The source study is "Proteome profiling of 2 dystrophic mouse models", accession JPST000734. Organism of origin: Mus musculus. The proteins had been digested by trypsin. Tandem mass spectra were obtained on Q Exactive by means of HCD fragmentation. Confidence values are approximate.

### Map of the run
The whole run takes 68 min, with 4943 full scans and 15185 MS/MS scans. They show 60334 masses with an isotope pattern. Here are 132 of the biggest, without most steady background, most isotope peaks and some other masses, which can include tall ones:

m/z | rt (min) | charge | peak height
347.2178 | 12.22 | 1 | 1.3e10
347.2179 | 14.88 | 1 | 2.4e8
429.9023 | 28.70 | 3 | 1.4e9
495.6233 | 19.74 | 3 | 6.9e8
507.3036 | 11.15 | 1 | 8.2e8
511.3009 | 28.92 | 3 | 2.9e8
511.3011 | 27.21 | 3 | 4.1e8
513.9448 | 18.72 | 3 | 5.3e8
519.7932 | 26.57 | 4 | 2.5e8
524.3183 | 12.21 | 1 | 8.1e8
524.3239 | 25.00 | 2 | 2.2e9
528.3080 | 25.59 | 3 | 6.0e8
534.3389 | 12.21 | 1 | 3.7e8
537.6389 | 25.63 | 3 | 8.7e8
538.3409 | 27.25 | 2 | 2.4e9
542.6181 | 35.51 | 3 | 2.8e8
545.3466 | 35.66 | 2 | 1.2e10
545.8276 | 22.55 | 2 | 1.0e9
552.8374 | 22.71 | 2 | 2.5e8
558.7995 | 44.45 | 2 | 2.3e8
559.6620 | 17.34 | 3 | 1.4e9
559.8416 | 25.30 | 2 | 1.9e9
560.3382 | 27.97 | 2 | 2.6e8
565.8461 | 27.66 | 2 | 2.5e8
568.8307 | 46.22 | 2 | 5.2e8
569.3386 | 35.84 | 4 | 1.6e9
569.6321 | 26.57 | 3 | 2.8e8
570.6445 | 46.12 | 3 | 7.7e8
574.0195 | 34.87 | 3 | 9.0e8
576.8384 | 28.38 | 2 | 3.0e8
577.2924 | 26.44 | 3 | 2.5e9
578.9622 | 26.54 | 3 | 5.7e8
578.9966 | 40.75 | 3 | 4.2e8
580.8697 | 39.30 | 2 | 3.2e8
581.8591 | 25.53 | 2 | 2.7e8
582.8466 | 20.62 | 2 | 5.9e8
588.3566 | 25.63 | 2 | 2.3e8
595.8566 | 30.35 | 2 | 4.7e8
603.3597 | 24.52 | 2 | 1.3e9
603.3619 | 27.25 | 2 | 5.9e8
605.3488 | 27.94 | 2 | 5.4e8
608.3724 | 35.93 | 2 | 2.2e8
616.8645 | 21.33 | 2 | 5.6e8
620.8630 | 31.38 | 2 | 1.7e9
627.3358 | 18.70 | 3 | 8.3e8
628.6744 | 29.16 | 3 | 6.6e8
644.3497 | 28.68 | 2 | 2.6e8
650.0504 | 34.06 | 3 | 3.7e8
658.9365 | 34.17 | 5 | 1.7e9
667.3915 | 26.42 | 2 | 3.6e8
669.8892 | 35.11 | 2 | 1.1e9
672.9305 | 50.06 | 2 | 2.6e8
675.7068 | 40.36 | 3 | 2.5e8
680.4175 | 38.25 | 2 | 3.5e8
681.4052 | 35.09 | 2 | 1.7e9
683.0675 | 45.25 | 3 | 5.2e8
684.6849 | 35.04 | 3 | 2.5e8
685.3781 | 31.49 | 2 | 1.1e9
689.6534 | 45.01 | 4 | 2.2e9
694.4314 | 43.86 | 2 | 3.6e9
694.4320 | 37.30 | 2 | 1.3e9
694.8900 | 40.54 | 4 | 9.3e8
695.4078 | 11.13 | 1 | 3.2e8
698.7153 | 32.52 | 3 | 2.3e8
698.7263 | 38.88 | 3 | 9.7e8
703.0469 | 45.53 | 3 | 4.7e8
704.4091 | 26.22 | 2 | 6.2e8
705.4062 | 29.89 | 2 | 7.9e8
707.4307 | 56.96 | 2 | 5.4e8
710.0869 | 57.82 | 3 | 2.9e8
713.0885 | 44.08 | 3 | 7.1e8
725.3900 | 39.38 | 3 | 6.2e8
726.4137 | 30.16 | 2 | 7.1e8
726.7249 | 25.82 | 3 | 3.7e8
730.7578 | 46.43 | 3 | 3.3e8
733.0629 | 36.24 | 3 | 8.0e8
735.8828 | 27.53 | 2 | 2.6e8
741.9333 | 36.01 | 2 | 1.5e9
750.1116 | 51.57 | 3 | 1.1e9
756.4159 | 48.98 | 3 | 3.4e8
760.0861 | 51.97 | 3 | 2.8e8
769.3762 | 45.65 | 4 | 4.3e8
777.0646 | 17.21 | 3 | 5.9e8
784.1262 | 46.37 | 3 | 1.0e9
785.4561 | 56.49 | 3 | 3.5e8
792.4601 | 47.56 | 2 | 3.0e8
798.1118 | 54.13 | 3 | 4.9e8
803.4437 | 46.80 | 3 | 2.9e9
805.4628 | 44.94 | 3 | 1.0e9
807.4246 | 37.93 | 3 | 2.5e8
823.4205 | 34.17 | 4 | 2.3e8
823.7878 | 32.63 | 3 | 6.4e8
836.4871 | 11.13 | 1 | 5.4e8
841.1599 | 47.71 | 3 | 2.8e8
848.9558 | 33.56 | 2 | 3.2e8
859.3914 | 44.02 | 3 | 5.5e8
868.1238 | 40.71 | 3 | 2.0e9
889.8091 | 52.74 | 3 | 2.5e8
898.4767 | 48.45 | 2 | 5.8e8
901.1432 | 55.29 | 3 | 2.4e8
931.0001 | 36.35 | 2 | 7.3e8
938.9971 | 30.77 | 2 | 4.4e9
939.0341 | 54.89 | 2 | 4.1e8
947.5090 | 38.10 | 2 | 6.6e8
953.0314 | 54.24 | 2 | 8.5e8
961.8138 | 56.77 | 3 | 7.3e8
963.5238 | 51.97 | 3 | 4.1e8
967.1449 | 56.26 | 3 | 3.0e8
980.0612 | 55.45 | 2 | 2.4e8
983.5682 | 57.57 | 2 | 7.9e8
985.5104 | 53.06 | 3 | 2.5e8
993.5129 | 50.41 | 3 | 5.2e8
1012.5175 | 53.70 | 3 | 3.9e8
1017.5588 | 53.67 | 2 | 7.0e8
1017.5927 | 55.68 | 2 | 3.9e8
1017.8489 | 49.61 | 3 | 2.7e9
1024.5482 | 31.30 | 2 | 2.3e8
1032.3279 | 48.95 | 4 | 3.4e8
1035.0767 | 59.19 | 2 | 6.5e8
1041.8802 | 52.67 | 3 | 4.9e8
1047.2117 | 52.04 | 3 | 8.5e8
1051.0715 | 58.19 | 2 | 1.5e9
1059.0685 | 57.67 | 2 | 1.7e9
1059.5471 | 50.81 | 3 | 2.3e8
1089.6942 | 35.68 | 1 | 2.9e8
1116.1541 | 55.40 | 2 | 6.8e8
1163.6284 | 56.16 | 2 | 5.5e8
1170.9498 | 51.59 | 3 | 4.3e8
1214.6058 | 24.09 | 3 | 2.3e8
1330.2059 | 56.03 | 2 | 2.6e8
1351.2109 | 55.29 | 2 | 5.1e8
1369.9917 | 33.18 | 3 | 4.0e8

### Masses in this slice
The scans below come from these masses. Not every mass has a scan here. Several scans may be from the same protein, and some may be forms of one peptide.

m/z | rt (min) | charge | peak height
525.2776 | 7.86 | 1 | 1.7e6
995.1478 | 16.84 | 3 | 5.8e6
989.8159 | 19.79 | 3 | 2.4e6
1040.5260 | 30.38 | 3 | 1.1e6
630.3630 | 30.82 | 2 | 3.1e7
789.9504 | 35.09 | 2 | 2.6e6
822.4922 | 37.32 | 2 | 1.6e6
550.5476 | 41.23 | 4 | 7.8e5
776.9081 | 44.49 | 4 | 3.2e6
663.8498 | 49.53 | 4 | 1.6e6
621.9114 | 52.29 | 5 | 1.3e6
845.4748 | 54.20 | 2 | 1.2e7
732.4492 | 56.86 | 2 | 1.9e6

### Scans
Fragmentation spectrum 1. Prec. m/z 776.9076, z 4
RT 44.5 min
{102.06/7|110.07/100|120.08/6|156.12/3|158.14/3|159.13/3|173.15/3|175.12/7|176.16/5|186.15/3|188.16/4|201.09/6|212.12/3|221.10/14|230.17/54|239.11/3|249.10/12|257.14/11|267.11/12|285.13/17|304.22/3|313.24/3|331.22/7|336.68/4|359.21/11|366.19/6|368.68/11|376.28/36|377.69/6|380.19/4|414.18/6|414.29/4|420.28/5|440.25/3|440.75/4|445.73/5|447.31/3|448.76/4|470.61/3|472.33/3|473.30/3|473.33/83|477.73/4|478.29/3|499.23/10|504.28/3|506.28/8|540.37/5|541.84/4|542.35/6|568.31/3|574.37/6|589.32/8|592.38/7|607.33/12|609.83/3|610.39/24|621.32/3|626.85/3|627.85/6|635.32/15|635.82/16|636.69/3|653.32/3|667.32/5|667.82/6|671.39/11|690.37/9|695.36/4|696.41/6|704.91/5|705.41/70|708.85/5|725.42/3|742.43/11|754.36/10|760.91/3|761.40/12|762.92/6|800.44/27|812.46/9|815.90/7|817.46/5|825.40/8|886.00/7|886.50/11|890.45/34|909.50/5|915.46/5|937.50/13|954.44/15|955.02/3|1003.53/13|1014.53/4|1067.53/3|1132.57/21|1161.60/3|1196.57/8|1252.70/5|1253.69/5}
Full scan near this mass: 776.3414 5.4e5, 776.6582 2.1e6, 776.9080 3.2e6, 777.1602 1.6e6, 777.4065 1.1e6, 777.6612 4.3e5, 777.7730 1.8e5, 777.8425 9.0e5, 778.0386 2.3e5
What each peak is: {"y1+": 376.28, "y2+": 473.33, "y3+": 610.39, "y4+": 725.42, "y5++": 541.84, "y8++": 705.41, "y8+++": 470.61, "y9++": 762.92, "y10++": 812.46, "y11++": 886.00, "y12+++": 636.69, "b1+": 359.21, "b2+": 506.28, "b3+": 607.33, "b4+": 754.36, "b5+": 825.40, "b6+": 954.44, "b7+": 1067.53, "b8+": 1196.57, "b9++": 667.32, "y3-H2O+": 592.38, "y8-H2O++": 696.41, "b3-H2O+": 589.32, "b4-CH4SO+": 690.37, "b5-CH4SO+": 761.40, "b6-CH4SO+": 890.45, "b7-CH4SO+": 1003.53, "b8-CH4SO+": 1132.57, "a1+": 331.22, "a2+": 478.29, "int AE": 201.09, "int EH-CO": 239.11, "int EH-H2O": 249.10, "int HF-CO": 257.14, "int EH": 267.11, "int HF": 285.13, "int IEH": 380.19, "int EHF": 414.18, "int K[TMT6plex]D": 473.30, "int HFVD": 499.23, "int PTEK[TMT6plex]D": 800.44, "int PTEK[TMT6plex]DH": 937.50, "imm(E)": 102.06, "imm(H)": 110.07, "imm(F)": 120.08, "tag ion": 230.17, "y5++ iso1": 542.35, "b9++ iso1": 667.82, "y11++ iso1": 886.50}
Ranked matches:
* [TMT6plex]-EFTM[Oxidation]AEIEHFVDPTEK[TMT6plex]DHPK[TMT6plex] at M+1 (prob. 99%)

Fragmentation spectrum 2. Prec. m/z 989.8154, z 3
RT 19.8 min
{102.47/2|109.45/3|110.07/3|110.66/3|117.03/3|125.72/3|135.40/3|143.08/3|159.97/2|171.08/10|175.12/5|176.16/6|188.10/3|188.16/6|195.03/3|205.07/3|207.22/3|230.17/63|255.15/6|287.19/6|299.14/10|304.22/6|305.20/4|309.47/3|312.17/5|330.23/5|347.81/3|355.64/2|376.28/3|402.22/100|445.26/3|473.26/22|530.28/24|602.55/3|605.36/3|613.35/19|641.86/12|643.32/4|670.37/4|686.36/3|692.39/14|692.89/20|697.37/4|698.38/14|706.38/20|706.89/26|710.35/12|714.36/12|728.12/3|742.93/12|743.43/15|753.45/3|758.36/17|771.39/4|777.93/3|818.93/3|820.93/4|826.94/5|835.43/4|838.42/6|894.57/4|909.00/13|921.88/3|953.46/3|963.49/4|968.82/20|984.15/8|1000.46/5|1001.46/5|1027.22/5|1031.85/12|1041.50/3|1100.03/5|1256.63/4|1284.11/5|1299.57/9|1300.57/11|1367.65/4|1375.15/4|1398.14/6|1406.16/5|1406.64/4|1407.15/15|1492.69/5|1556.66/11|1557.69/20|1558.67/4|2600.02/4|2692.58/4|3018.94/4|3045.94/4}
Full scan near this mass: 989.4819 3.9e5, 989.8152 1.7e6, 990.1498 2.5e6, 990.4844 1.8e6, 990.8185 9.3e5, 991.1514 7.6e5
What each peak is: {"y1+": 175.12, "y7+": 758.36, "y10+": 1000.46, "y13+": 1299.57, "y16+": 1556.66, "b1+": 287.19, "b2+": 402.22, "b3+": 473.26, "b4+": 530.28, "b5+": 643.32, "b6+": 714.36, "b7+": 771.39, "b9++": 613.35, "b10++": 641.86, "b11++": 706.38, "y2-NH3+": 255.15, "y3-NH3+": 312.17, "b11-H2O++": 697.37, "a3+": 445.26, "a6+": 686.36, "p-NH3+++": 984.15, "int P[Oxidation]GQ": 299.14, "int P[Oxidation]AGPK[TMT6plex]G": 753.45, "tag ion": 230.17, "b11++ iso1": 706.89, "y10+ iso1": 1001.46, "y13+ iso1": 1300.57}
Ranked matches:
* [TMT6plex]-GDAGP[Oxidation]AGPK[TMT6plex]GEP[Oxidation]GSP[Oxidation]GENGAP[Oxidation]GQMGPR (prob. 55%)
* [TMT6plex]-GDAGP[Oxidation]AGPK[TMT6plex]GEP[Oxidation]GSP[Oxidation]GENGAPGQM[Oxidation]GPR (prob. 20%)
The site of the modification is ambiguous.

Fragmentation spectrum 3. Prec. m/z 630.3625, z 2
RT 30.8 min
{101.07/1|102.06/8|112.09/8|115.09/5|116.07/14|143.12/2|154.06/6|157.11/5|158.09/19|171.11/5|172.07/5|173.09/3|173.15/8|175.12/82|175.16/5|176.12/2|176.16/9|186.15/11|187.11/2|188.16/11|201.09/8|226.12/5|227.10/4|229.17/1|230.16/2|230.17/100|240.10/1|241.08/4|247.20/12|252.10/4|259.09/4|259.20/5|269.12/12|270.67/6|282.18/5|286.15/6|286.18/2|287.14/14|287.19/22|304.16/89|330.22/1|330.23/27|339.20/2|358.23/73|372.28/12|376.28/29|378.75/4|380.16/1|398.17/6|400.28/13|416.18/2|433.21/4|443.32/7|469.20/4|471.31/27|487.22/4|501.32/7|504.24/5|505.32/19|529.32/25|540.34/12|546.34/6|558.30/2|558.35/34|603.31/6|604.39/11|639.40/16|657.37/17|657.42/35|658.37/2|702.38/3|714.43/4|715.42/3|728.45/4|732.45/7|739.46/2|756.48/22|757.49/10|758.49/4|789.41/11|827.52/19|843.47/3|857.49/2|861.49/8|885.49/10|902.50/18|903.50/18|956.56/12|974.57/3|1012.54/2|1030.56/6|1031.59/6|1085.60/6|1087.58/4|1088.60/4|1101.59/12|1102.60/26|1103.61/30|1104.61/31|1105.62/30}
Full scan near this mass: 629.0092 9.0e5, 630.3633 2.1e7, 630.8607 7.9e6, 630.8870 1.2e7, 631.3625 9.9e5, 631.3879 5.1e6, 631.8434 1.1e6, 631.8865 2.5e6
What each peak is: {"y1+": 175.12, "y2+": 304.16, "y3+": 433.21, "y4+": 504.24, "y5+": 603.31, "y6+": 702.38, "y7+": 789.41, "y8+": 902.50, "b1+": 358.23, "b2+": 471.31, "b3+": 558.35, "b5+": 756.48, "b6+": 827.52, "b7+": 956.56, "b8+": 1085.60, "y1-H2O+": 157.11, "y1-NH3+": 158.09, "y2-H2O+": 286.15, "y2-NH3+": 287.14, "y3-NH3+": 416.18, "y4-NH3+": 487.22, "b3-H2O+": 540.34, "b4-H2O+": 639.40, "b5-NH3+": 739.46, "a1+": 330.23, "a2+": 443.32, "int VA-CO": 143.12, "int VA": 171.11, "int AE-CO": 173.09, "int SV": 187.11, "int AE": 201.09, "int EE-H2O": 241.08, "int EE": 259.09, "int SVV": 286.18, "imm(Q)": 101.07, "imm(E)": 102.06, "imm(R-NH3)": 112.09, "tag ion": 230.17, "y8+ iso1": 903.50}
Ranked matches:
* [TMT6plex]-QISVVAEER (prob. 99%)

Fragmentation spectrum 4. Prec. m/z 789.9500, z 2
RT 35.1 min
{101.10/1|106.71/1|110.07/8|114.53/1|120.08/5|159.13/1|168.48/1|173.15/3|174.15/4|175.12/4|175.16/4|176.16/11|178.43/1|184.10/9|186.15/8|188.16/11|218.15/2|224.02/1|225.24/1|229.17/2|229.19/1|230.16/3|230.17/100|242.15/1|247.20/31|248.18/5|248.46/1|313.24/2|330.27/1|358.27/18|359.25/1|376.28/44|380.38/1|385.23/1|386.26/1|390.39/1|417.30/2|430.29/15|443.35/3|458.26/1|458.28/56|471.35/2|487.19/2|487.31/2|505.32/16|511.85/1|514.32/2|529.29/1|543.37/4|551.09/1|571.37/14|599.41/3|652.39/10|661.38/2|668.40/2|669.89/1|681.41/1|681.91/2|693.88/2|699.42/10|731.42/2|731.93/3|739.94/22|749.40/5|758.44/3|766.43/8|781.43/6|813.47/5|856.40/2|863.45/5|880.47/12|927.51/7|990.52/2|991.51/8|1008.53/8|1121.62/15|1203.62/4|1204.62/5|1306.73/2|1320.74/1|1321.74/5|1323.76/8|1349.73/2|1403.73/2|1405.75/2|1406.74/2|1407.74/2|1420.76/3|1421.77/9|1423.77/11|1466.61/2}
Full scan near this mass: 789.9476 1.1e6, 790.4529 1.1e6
What each peak is: {"y1+": 376.28, "y2+": 505.32, "y3+": 652.39, "y4+": 766.43, "y5+": 880.47, "y6+": 1008.53, "y7+": 1121.62, "b1+": 458.28, "b2+": 571.37, "b3+": 699.42, "b4+": 813.47, "b5+": 927.51, "b7+": 1203.62, "y1-H2O+": 358.27, "y1-NH3+": 359.25, "y2-H2O+": 487.31, "y4-NH3+": 749.40, "y5-NH3+": 863.45, "y6-H2O+": 990.52, "y6-NH3+": 991.51, "a1+": 430.29, "a2+": 543.37, "p-NH3++": 781.43, "int IQ": 242.15, "imm(F)": 120.08, "tag ion": 230.17, "b7+ iso1": 1204.62}
Ranked matches:
* [TMT6plex]-K[Succinyl]IQNNFEK[TMT6plex] (prob. 90%)

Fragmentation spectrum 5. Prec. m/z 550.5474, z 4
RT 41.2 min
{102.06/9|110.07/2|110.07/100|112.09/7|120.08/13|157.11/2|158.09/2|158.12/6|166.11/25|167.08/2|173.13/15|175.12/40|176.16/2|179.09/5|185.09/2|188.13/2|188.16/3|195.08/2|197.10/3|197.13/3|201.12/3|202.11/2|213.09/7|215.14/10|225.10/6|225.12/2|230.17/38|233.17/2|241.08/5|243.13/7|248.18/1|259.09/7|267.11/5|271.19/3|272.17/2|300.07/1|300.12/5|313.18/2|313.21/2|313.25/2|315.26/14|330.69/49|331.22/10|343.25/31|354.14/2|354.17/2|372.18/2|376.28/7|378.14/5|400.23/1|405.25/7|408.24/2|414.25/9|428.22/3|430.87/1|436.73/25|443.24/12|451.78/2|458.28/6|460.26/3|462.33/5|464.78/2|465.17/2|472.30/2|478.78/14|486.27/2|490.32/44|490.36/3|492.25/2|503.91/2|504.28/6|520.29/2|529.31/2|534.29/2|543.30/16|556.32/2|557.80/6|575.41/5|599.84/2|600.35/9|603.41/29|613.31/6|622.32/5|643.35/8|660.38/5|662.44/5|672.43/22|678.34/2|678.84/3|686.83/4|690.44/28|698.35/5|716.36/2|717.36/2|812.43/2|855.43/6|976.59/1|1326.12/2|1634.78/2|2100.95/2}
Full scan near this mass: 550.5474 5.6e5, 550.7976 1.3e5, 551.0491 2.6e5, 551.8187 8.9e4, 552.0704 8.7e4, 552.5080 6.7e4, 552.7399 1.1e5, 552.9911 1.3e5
What each peak is: {"y1+": 175.12, "y2+": 331.22, "y2++": 166.11, "y3+": 460.26, "y5+": 660.38, "y5++": 330.69, "y7++": 436.73, "y9++": 557.80, "y10++": 622.32, "y11++": 686.83, "y12+++": 503.91, "y14++": 855.43, "b1+": 343.25, "b2+": 490.32, "b3+": 603.41, "b4+": 690.44, "b5++": 414.25, "b6++": 478.78, "b7++": 543.30, "b8++": 599.84, "y1-H2O+": 157.11, "y1-NH3+": 158.09, "y2-H2O+": 313.21, "y3-NH3+": 443.24, "y4-NH3+": 556.32, "y5-NH3+": 643.35, "y7-NH3++": 428.22, "y8-H2O++": 492.25, "y10-H2O++": 613.31, "b4-H2O+": 672.43, "b5-H2O++": 405.25, "b7-H2O++": 534.29, "a1+": 315.26, "a2+": 462.33, "a3+": 575.41, "a4+": 662.44, "int LS-CO": 173.13, "int PD-CO": 185.09, "int SH-CO": 197.10, "int LS": 201.12, "int PD": 213.09, "int EL-CO": 215.14, "int SH": 225.10, "int EL-H2O": 225.12, "int EE-H2O": 241.08, "int EL": 243.13, "int EE": 259.09, "int HE": 267.11, "int PDS": 300.12, "int SHE": 354.14, "int EEL-H2O": 354.17, "int EEL": 372.18, "int SIER": 486.27, "int PDSIER": 698.35, "imm(E)": 102.06, "imm(H)": 110.07, "imm(R-NH3)": 112.09, "imm(F)": 120.08, "tag ion": 230.17}
Ranked matches:
* [TMT6plex]-IFLSHEELEPDSIERR (prob. 99%)

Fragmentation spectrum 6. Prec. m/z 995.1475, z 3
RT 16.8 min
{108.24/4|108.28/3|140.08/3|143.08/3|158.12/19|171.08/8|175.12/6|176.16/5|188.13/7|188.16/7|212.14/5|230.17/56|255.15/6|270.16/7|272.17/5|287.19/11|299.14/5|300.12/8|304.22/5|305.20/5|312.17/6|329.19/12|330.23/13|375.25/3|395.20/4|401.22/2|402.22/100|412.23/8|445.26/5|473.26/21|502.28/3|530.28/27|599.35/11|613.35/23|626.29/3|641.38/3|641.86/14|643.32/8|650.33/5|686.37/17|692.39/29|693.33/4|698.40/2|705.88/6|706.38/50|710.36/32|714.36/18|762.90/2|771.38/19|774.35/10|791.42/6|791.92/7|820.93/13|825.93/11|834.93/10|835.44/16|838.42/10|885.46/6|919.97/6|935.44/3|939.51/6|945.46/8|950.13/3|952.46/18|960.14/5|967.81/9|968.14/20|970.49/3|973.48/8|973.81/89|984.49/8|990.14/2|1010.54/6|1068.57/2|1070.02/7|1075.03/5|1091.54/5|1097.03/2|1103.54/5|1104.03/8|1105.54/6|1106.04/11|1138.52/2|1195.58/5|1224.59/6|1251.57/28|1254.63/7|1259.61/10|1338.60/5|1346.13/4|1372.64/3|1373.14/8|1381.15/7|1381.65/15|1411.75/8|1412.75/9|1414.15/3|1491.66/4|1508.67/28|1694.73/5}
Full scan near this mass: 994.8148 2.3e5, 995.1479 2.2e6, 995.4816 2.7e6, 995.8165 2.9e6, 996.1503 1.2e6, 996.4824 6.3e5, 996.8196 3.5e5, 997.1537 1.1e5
What each peak is: {"y1+": 175.12, "y2+": 272.17, "y3+": 329.19, "y7+": 774.35, "b1+": 287.19, "b2+": 402.22, "b3+": 473.26, "b4+": 530.28, "b5+": 643.32, "b6+": 714.36, "b7+": 771.38, "b9++": 613.35, "b10++": 641.86, "b11+": 1411.75, "b11++": 706.38, "b12++": 762.90, "b13++": 791.42, "b14++": 834.93, "b16++": 919.97, "b17++": 984.49, "b19++": 1070.02, "b20++": 1105.54, "y2-NH3+": 255.15, "y3-NH3+": 312.17, "y4-CH4SO+": 412.23, "y7-CH4SO+": 710.36, "y9-CH4SO+": 838.42, "y10-CH4SO+": 952.46, "y12-CH4SO+": 1138.52, "y13-CH4SO+": 1251.57, "y14-CH4SO+": 1338.60, "y16-CH4SO+": 1508.67, "y18-CH4SO+": 1694.73, "b14-H2O++": 825.93, "b20-NH3++": 1097.03, "a3+": 445.26, "a4+": 502.28, "a6+": 686.37, "p-CH4SO+++": 973.81, "int P[Oxidation]GQ": 299.14, "int GEP[Oxidation]": 300.12, "int PK[TMT6plex]GE": 641.38, "tag ion": 230.17, "b13++ iso1": 791.92, "b14++ iso1": 835.44, "b20++ iso1": 1106.04, "b11+ iso1": 1412.75}
Ranked matches:
* [TMT6plex]-GDAGP[Oxidation]AGPK[TMT6plex]GEP[Oxidation]GSP[Oxidation]GENGAP[Oxidation]GQM[Oxidation]GPR (prob. 75%)

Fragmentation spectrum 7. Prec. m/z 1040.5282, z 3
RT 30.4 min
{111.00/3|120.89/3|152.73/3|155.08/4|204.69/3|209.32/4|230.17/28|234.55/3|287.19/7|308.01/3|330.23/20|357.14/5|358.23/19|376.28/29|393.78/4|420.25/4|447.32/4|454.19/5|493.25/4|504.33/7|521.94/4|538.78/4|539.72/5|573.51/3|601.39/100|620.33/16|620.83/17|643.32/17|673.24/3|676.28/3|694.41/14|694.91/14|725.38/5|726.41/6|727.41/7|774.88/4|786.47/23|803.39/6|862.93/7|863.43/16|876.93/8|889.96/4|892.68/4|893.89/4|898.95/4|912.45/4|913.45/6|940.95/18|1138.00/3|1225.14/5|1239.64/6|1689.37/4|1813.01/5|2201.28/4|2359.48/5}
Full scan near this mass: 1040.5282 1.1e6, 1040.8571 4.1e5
What each peak is: {"y1+": 376.28, "y2+": 447.32, "y3+": 504.33, "y4+": 601.39, "y6+": 786.47, "y11+": 1239.64, "y11++": 620.33, "y18++": 898.95, "b1+": 287.19, "b2+": 358.23, "b5+": 643.32, "b8++": 493.25, "b15++": 774.88, "b16++": 803.39, "b17++": 876.93, "b18++": 912.45, "b19++": 940.95, "y18-H2O++": 889.96, "a2+": 330.23, "int GP": 155.08, "int AP[Oxidation]GD": 357.14, "int PP[Oxidation]GAD": 454.19, "tag ion": 230.17, "y11++ iso1": 620.83}
Ranked matches:
* [TMT6plex]-GAP[Oxidation]GDRGEAGPP[Oxidation]GPAGFAGPP[Oxidation]GADGQPGAK[TMT6plex] (prob. 65%)

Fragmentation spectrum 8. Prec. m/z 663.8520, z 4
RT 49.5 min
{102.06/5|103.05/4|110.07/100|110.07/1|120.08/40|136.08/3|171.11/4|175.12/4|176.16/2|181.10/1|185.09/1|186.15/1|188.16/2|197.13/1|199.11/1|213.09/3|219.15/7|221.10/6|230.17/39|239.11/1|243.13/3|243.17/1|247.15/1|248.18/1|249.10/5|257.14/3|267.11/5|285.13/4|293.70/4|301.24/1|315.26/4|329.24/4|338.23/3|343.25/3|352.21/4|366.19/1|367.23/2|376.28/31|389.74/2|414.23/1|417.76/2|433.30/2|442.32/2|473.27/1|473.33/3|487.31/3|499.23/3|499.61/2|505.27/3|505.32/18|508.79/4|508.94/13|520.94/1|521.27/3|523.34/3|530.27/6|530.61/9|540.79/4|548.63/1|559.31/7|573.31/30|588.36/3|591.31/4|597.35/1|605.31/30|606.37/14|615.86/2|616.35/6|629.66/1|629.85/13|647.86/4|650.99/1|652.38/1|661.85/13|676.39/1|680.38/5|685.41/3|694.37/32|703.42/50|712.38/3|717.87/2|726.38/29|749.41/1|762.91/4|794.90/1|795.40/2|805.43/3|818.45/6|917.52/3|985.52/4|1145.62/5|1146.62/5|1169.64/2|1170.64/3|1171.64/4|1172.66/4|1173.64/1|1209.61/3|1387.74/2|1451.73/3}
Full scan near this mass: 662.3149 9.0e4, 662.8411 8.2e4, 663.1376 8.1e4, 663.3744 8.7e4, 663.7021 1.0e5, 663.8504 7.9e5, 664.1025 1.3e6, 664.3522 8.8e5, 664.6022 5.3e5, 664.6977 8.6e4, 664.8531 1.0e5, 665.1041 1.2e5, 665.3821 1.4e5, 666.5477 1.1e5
What each peak is: {"y1+": 376.28, "y2+": 505.32, "y3+": 606.37, "y4+": 703.42, "y4++": 352.21, "y5+": 818.45, "y6+": 917.52, "b1+": 329.24, "b2++": 243.17, "b6++": 505.27, "b7++": 540.79, "b8+": 1209.61, "b8++": 605.31, "b9++": 661.85, "b10+": 1451.73, "b10++": 726.38, "b11++": 794.90, "b11+++": 530.27, "y2-H2O+": 487.31, "y3-H2O+": 588.36, "y4-H2O+": 685.41, "b3-NH3+": 597.35, "b8-CH4SO+": 1145.62, "b10-CH4SO+": 1387.74, "a1+": 301.24, "int PT-CO": 171.11, "int PT-H2O": 181.10, "int DP-CO": 185.09, "int PT": 199.11, "int DP": 213.09, "int FV-CO": 219.15, "int EH-CO": 239.11, "int EI": 243.13, "int FV": 247.15, "int EH-H2O": 249.10, "int HF-CO": 257.14, "int EH": 267.11, "int HF": 285.13, "int HFVD": 499.23, "imm(E)": 102.06, "imm(H)": 110.07, "imm(F)": 120.08, "tag ion": 230.17, "b11+++ iso1": 530.61, "b11++ iso1": 795.40, "b8-CH4SO+ iso1": 1146.62}
Ranked matches:
* [TMT6plex]-VREFTM[Oxidation]AEIEHFVDPTEK[TMT6plex] (prob. 99%)

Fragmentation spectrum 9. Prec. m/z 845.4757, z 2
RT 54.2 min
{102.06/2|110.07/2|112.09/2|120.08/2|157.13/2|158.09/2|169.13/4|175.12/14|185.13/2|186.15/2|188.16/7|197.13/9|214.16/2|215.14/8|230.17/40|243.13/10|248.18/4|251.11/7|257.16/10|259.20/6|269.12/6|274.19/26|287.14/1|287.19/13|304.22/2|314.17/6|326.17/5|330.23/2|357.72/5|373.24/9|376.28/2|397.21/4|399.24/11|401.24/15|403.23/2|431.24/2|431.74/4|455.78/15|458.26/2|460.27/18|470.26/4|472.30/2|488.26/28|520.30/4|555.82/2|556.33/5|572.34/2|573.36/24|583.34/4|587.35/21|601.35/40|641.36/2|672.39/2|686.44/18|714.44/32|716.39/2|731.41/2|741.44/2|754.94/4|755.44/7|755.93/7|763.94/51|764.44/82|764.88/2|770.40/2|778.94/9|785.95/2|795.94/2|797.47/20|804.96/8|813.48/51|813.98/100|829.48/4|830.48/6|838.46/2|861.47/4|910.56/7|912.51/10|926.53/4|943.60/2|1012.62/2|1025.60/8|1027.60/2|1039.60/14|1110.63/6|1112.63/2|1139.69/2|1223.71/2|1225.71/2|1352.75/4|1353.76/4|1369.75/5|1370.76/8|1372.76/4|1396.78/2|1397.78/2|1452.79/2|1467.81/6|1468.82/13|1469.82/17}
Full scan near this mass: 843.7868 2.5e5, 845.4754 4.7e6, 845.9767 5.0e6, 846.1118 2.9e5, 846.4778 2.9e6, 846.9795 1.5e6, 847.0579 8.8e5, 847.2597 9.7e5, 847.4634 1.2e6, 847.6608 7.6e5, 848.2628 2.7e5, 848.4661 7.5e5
What each peak is: {"y2+": 274.19, "y3+": 403.23, "y5+": 587.35, "y6+": 716.39, "y7+": 829.48, "b1+": 287.19, "b2+": 401.24, "b3+": 488.26, "b4+": 601.35, "b5+": 714.44, "b6+": 861.47, "y2-NH3+": 257.16, "y8-CH4SO+": 912.51, "y9-CH4SO+": 1025.60, "y11-CH4SO+": 1225.71, "b3-H2O+": 470.26, "b4-H2O+": 583.34, "b6-CH4SO+": 797.47, "b7-CH4SO+": 910.56, "b8-CH4SO+": 1039.60, "b9-CH4SO+": 1110.63, "a1+": 259.20, "a2+": 373.24, "a3+": 460.27, "a4+": 573.36, "a5+": 686.44, "p-CH4SO++": 813.48, "int LEA": 314.17, "imm(E)": 102.06, "imm(R-NH3)": 112.09, "tag ion": 230.17, "p-CH4SO++ iso1": 813.98}
Ranked matches:
* [TMT6plex]-GNSIIM[Oxidation]LEALERV (prob. 99%)

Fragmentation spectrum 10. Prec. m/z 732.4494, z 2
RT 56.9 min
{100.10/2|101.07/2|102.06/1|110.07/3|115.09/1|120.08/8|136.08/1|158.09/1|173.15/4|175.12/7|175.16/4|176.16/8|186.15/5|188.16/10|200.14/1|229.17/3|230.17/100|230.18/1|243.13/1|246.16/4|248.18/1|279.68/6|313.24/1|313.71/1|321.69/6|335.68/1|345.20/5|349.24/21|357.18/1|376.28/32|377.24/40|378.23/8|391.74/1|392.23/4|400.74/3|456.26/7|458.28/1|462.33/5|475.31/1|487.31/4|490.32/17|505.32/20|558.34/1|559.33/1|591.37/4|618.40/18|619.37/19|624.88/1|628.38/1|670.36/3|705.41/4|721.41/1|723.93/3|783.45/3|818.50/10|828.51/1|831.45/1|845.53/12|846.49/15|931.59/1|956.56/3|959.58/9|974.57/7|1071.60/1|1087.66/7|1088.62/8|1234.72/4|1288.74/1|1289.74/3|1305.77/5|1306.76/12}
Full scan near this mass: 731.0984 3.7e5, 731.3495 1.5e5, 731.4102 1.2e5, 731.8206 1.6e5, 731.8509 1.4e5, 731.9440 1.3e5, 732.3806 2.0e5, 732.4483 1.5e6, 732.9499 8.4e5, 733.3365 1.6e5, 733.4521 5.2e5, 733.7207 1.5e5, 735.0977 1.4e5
What each peak is: {"y1+": 376.28, "y2+": 505.32, "y3+": 618.40, "y5+": 845.53, "y6+": 974.57, "y7+": 1087.66, "b1+": 377.24, "b2+": 490.32, "b3+": 619.37, "b5+": 846.49, "b6+": 959.58, "b7+": 1088.62, "y2-H2O+": 487.31, "y5-NH3+": 828.51, "y6-H2O+": 956.56, "a1+": 349.24, "a2+": 462.33, "a3+": 591.37, "a5+": 818.50, "a6+": 931.59, "p-NH3++": 723.93, "int LE": 243.13, "int LEN": 357.18, "imm(E)": 102.06, "imm(F)": 120.08, "tag ion": 230.17}
Ranked matches:
* [TMT6plex]-FLENLLEK[TMT6plex] (prob. 99%)

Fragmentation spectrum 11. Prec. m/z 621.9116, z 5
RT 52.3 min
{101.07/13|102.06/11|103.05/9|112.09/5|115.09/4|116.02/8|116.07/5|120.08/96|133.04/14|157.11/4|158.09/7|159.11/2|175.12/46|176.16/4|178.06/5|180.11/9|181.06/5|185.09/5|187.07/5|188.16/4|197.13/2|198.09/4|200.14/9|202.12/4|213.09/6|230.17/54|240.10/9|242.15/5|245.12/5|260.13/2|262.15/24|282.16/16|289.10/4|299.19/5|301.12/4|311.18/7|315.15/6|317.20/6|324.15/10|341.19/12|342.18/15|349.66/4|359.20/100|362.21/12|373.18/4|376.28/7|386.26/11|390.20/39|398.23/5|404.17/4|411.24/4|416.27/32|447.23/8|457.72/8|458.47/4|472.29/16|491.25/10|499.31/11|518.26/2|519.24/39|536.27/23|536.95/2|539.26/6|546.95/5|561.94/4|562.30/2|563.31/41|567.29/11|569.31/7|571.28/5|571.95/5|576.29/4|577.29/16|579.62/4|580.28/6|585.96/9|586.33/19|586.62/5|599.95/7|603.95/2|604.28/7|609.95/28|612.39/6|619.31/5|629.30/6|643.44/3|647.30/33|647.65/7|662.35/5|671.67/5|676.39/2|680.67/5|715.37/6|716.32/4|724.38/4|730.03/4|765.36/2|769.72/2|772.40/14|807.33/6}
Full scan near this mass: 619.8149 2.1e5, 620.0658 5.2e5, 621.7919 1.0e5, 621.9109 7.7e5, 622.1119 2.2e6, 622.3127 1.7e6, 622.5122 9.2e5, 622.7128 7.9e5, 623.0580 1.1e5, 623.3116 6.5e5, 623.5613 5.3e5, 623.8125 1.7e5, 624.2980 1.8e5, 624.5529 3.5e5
What each peak is: {"y1+": 175.12, "y2+": 262.15, "y3+": 359.20, "y3++": 180.11, "y4+": 472.29, "y5+": 586.33, "y6+": 715.37, "y7+": 772.40, "y15+++": 662.35, "y17+++": 724.38, "b1+": 390.20, "b2+": 519.24, "b3+": 647.30, "b4+": 807.33, "y1-H2O+": 157.11, "y1-NH3+": 158.09, "y2-NH3+": 245.12, "y3-H2O+": 341.19, "y3-NH3+": 342.18, "y5-NH3+": 569.31, "b3-H2O+": 629.30, "a1+": 362.21, "a2+": 491.25, "a3+": 619.31, "int PS": 185.09, "int GE": 187.07, "int QC[Carbamidomethyl]": 289.10, "int GEN": 301.12, "int SVVK[TMT6plex]": 643.44, "imm(Q)": 101.07, "imm(E)": 102.06, "imm(R-NH3)": 112.09, "imm(F)": 120.08, "imm(C(cam))": 133.04, "tag ion": 230.17}
Ranked matches:
* [TMT6plex]-C[Carbamidomethyl]EQC[Carbamidomethyl]QSVVK[TMT6plex]PDIVFFGENLPSR + a calcium ion in place of two protons (+37.947 Da) (site open) (prob. 90%)

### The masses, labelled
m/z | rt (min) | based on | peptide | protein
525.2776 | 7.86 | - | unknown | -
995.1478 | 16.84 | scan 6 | [TMT6plex]-GDAGP[Oxidation]AGPK[TMT6plex]GEP[Oxidation]GSP[Oxidation]GENGAP[Oxidation]GQM[Oxidation]GPR (uncertain) | Col1a1, if the peptide is right
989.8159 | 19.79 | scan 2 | [TMT6plex]-GDAGP[Oxidation]AGPK[TMT6plex]GEP[Oxidation]GSP[Oxidation]GENGAP[Oxidation]GQMGPR (uncertain) | Col1a1, if the peptide is right
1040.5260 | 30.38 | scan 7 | [TMT6plex]-GAP[Oxidation]GDRGEAGPP[Oxidation]GPAGFAGPP[Oxidation]GADGQPGAK[TMT6plex] (uncertain) | Col1a1, if the peptide is right
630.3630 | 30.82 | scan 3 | [TMT6plex]-QISVVAEER | Agl
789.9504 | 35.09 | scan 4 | [TMT6plex]-K[Succinyl]IQNNFEK[TMT6plex] | Agl
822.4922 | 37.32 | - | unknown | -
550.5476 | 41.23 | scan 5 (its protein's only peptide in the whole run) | [TMT6plex]-IFLSHEELEPDSIERR | Abcc1 (rests on one peptide)
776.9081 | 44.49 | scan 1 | [TMT6plex]-EFTM[Oxidation]AEIEHFVDPTEK[TMT6plex]DHPK[TMT6plex] at M+1 | Gars1
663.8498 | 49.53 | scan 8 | [TMT6plex]-VREFTM[Oxidation]AEIEHFVDPTEK[TMT6plex] | Gars1
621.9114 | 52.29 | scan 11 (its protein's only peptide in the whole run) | [TMT6plex]-C[Carbamidomethyl]EQC[Carbamidomethyl]QSVVK[TMT6plex]PDIVFFGENLPSR with a calcium ion in place of two protons (+37.947 Da); the site is not settled | Sirt2 (rests on one peptide)
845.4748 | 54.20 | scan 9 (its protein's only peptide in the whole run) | [TMT6plex]-GNSIIM[Oxidation]LEALERV | Snrpg (rests on one peptide)
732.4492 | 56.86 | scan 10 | [TMT6plex]-FLENLLEK[TMT6plex] | Dnajc13

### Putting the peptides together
- Scans 1 and 8: 2 peptides of Glycine--tRNA ligase (Gars1, Q9CZD3). These scans cover residues 333-354 of its 729 residues.
- Scans 3 and 4: 2 peptides of Glycogen debranching enzyme (Agl, F8VPN4). These scans cover residues 667-675 and 1330-1337 of its 1532 residues.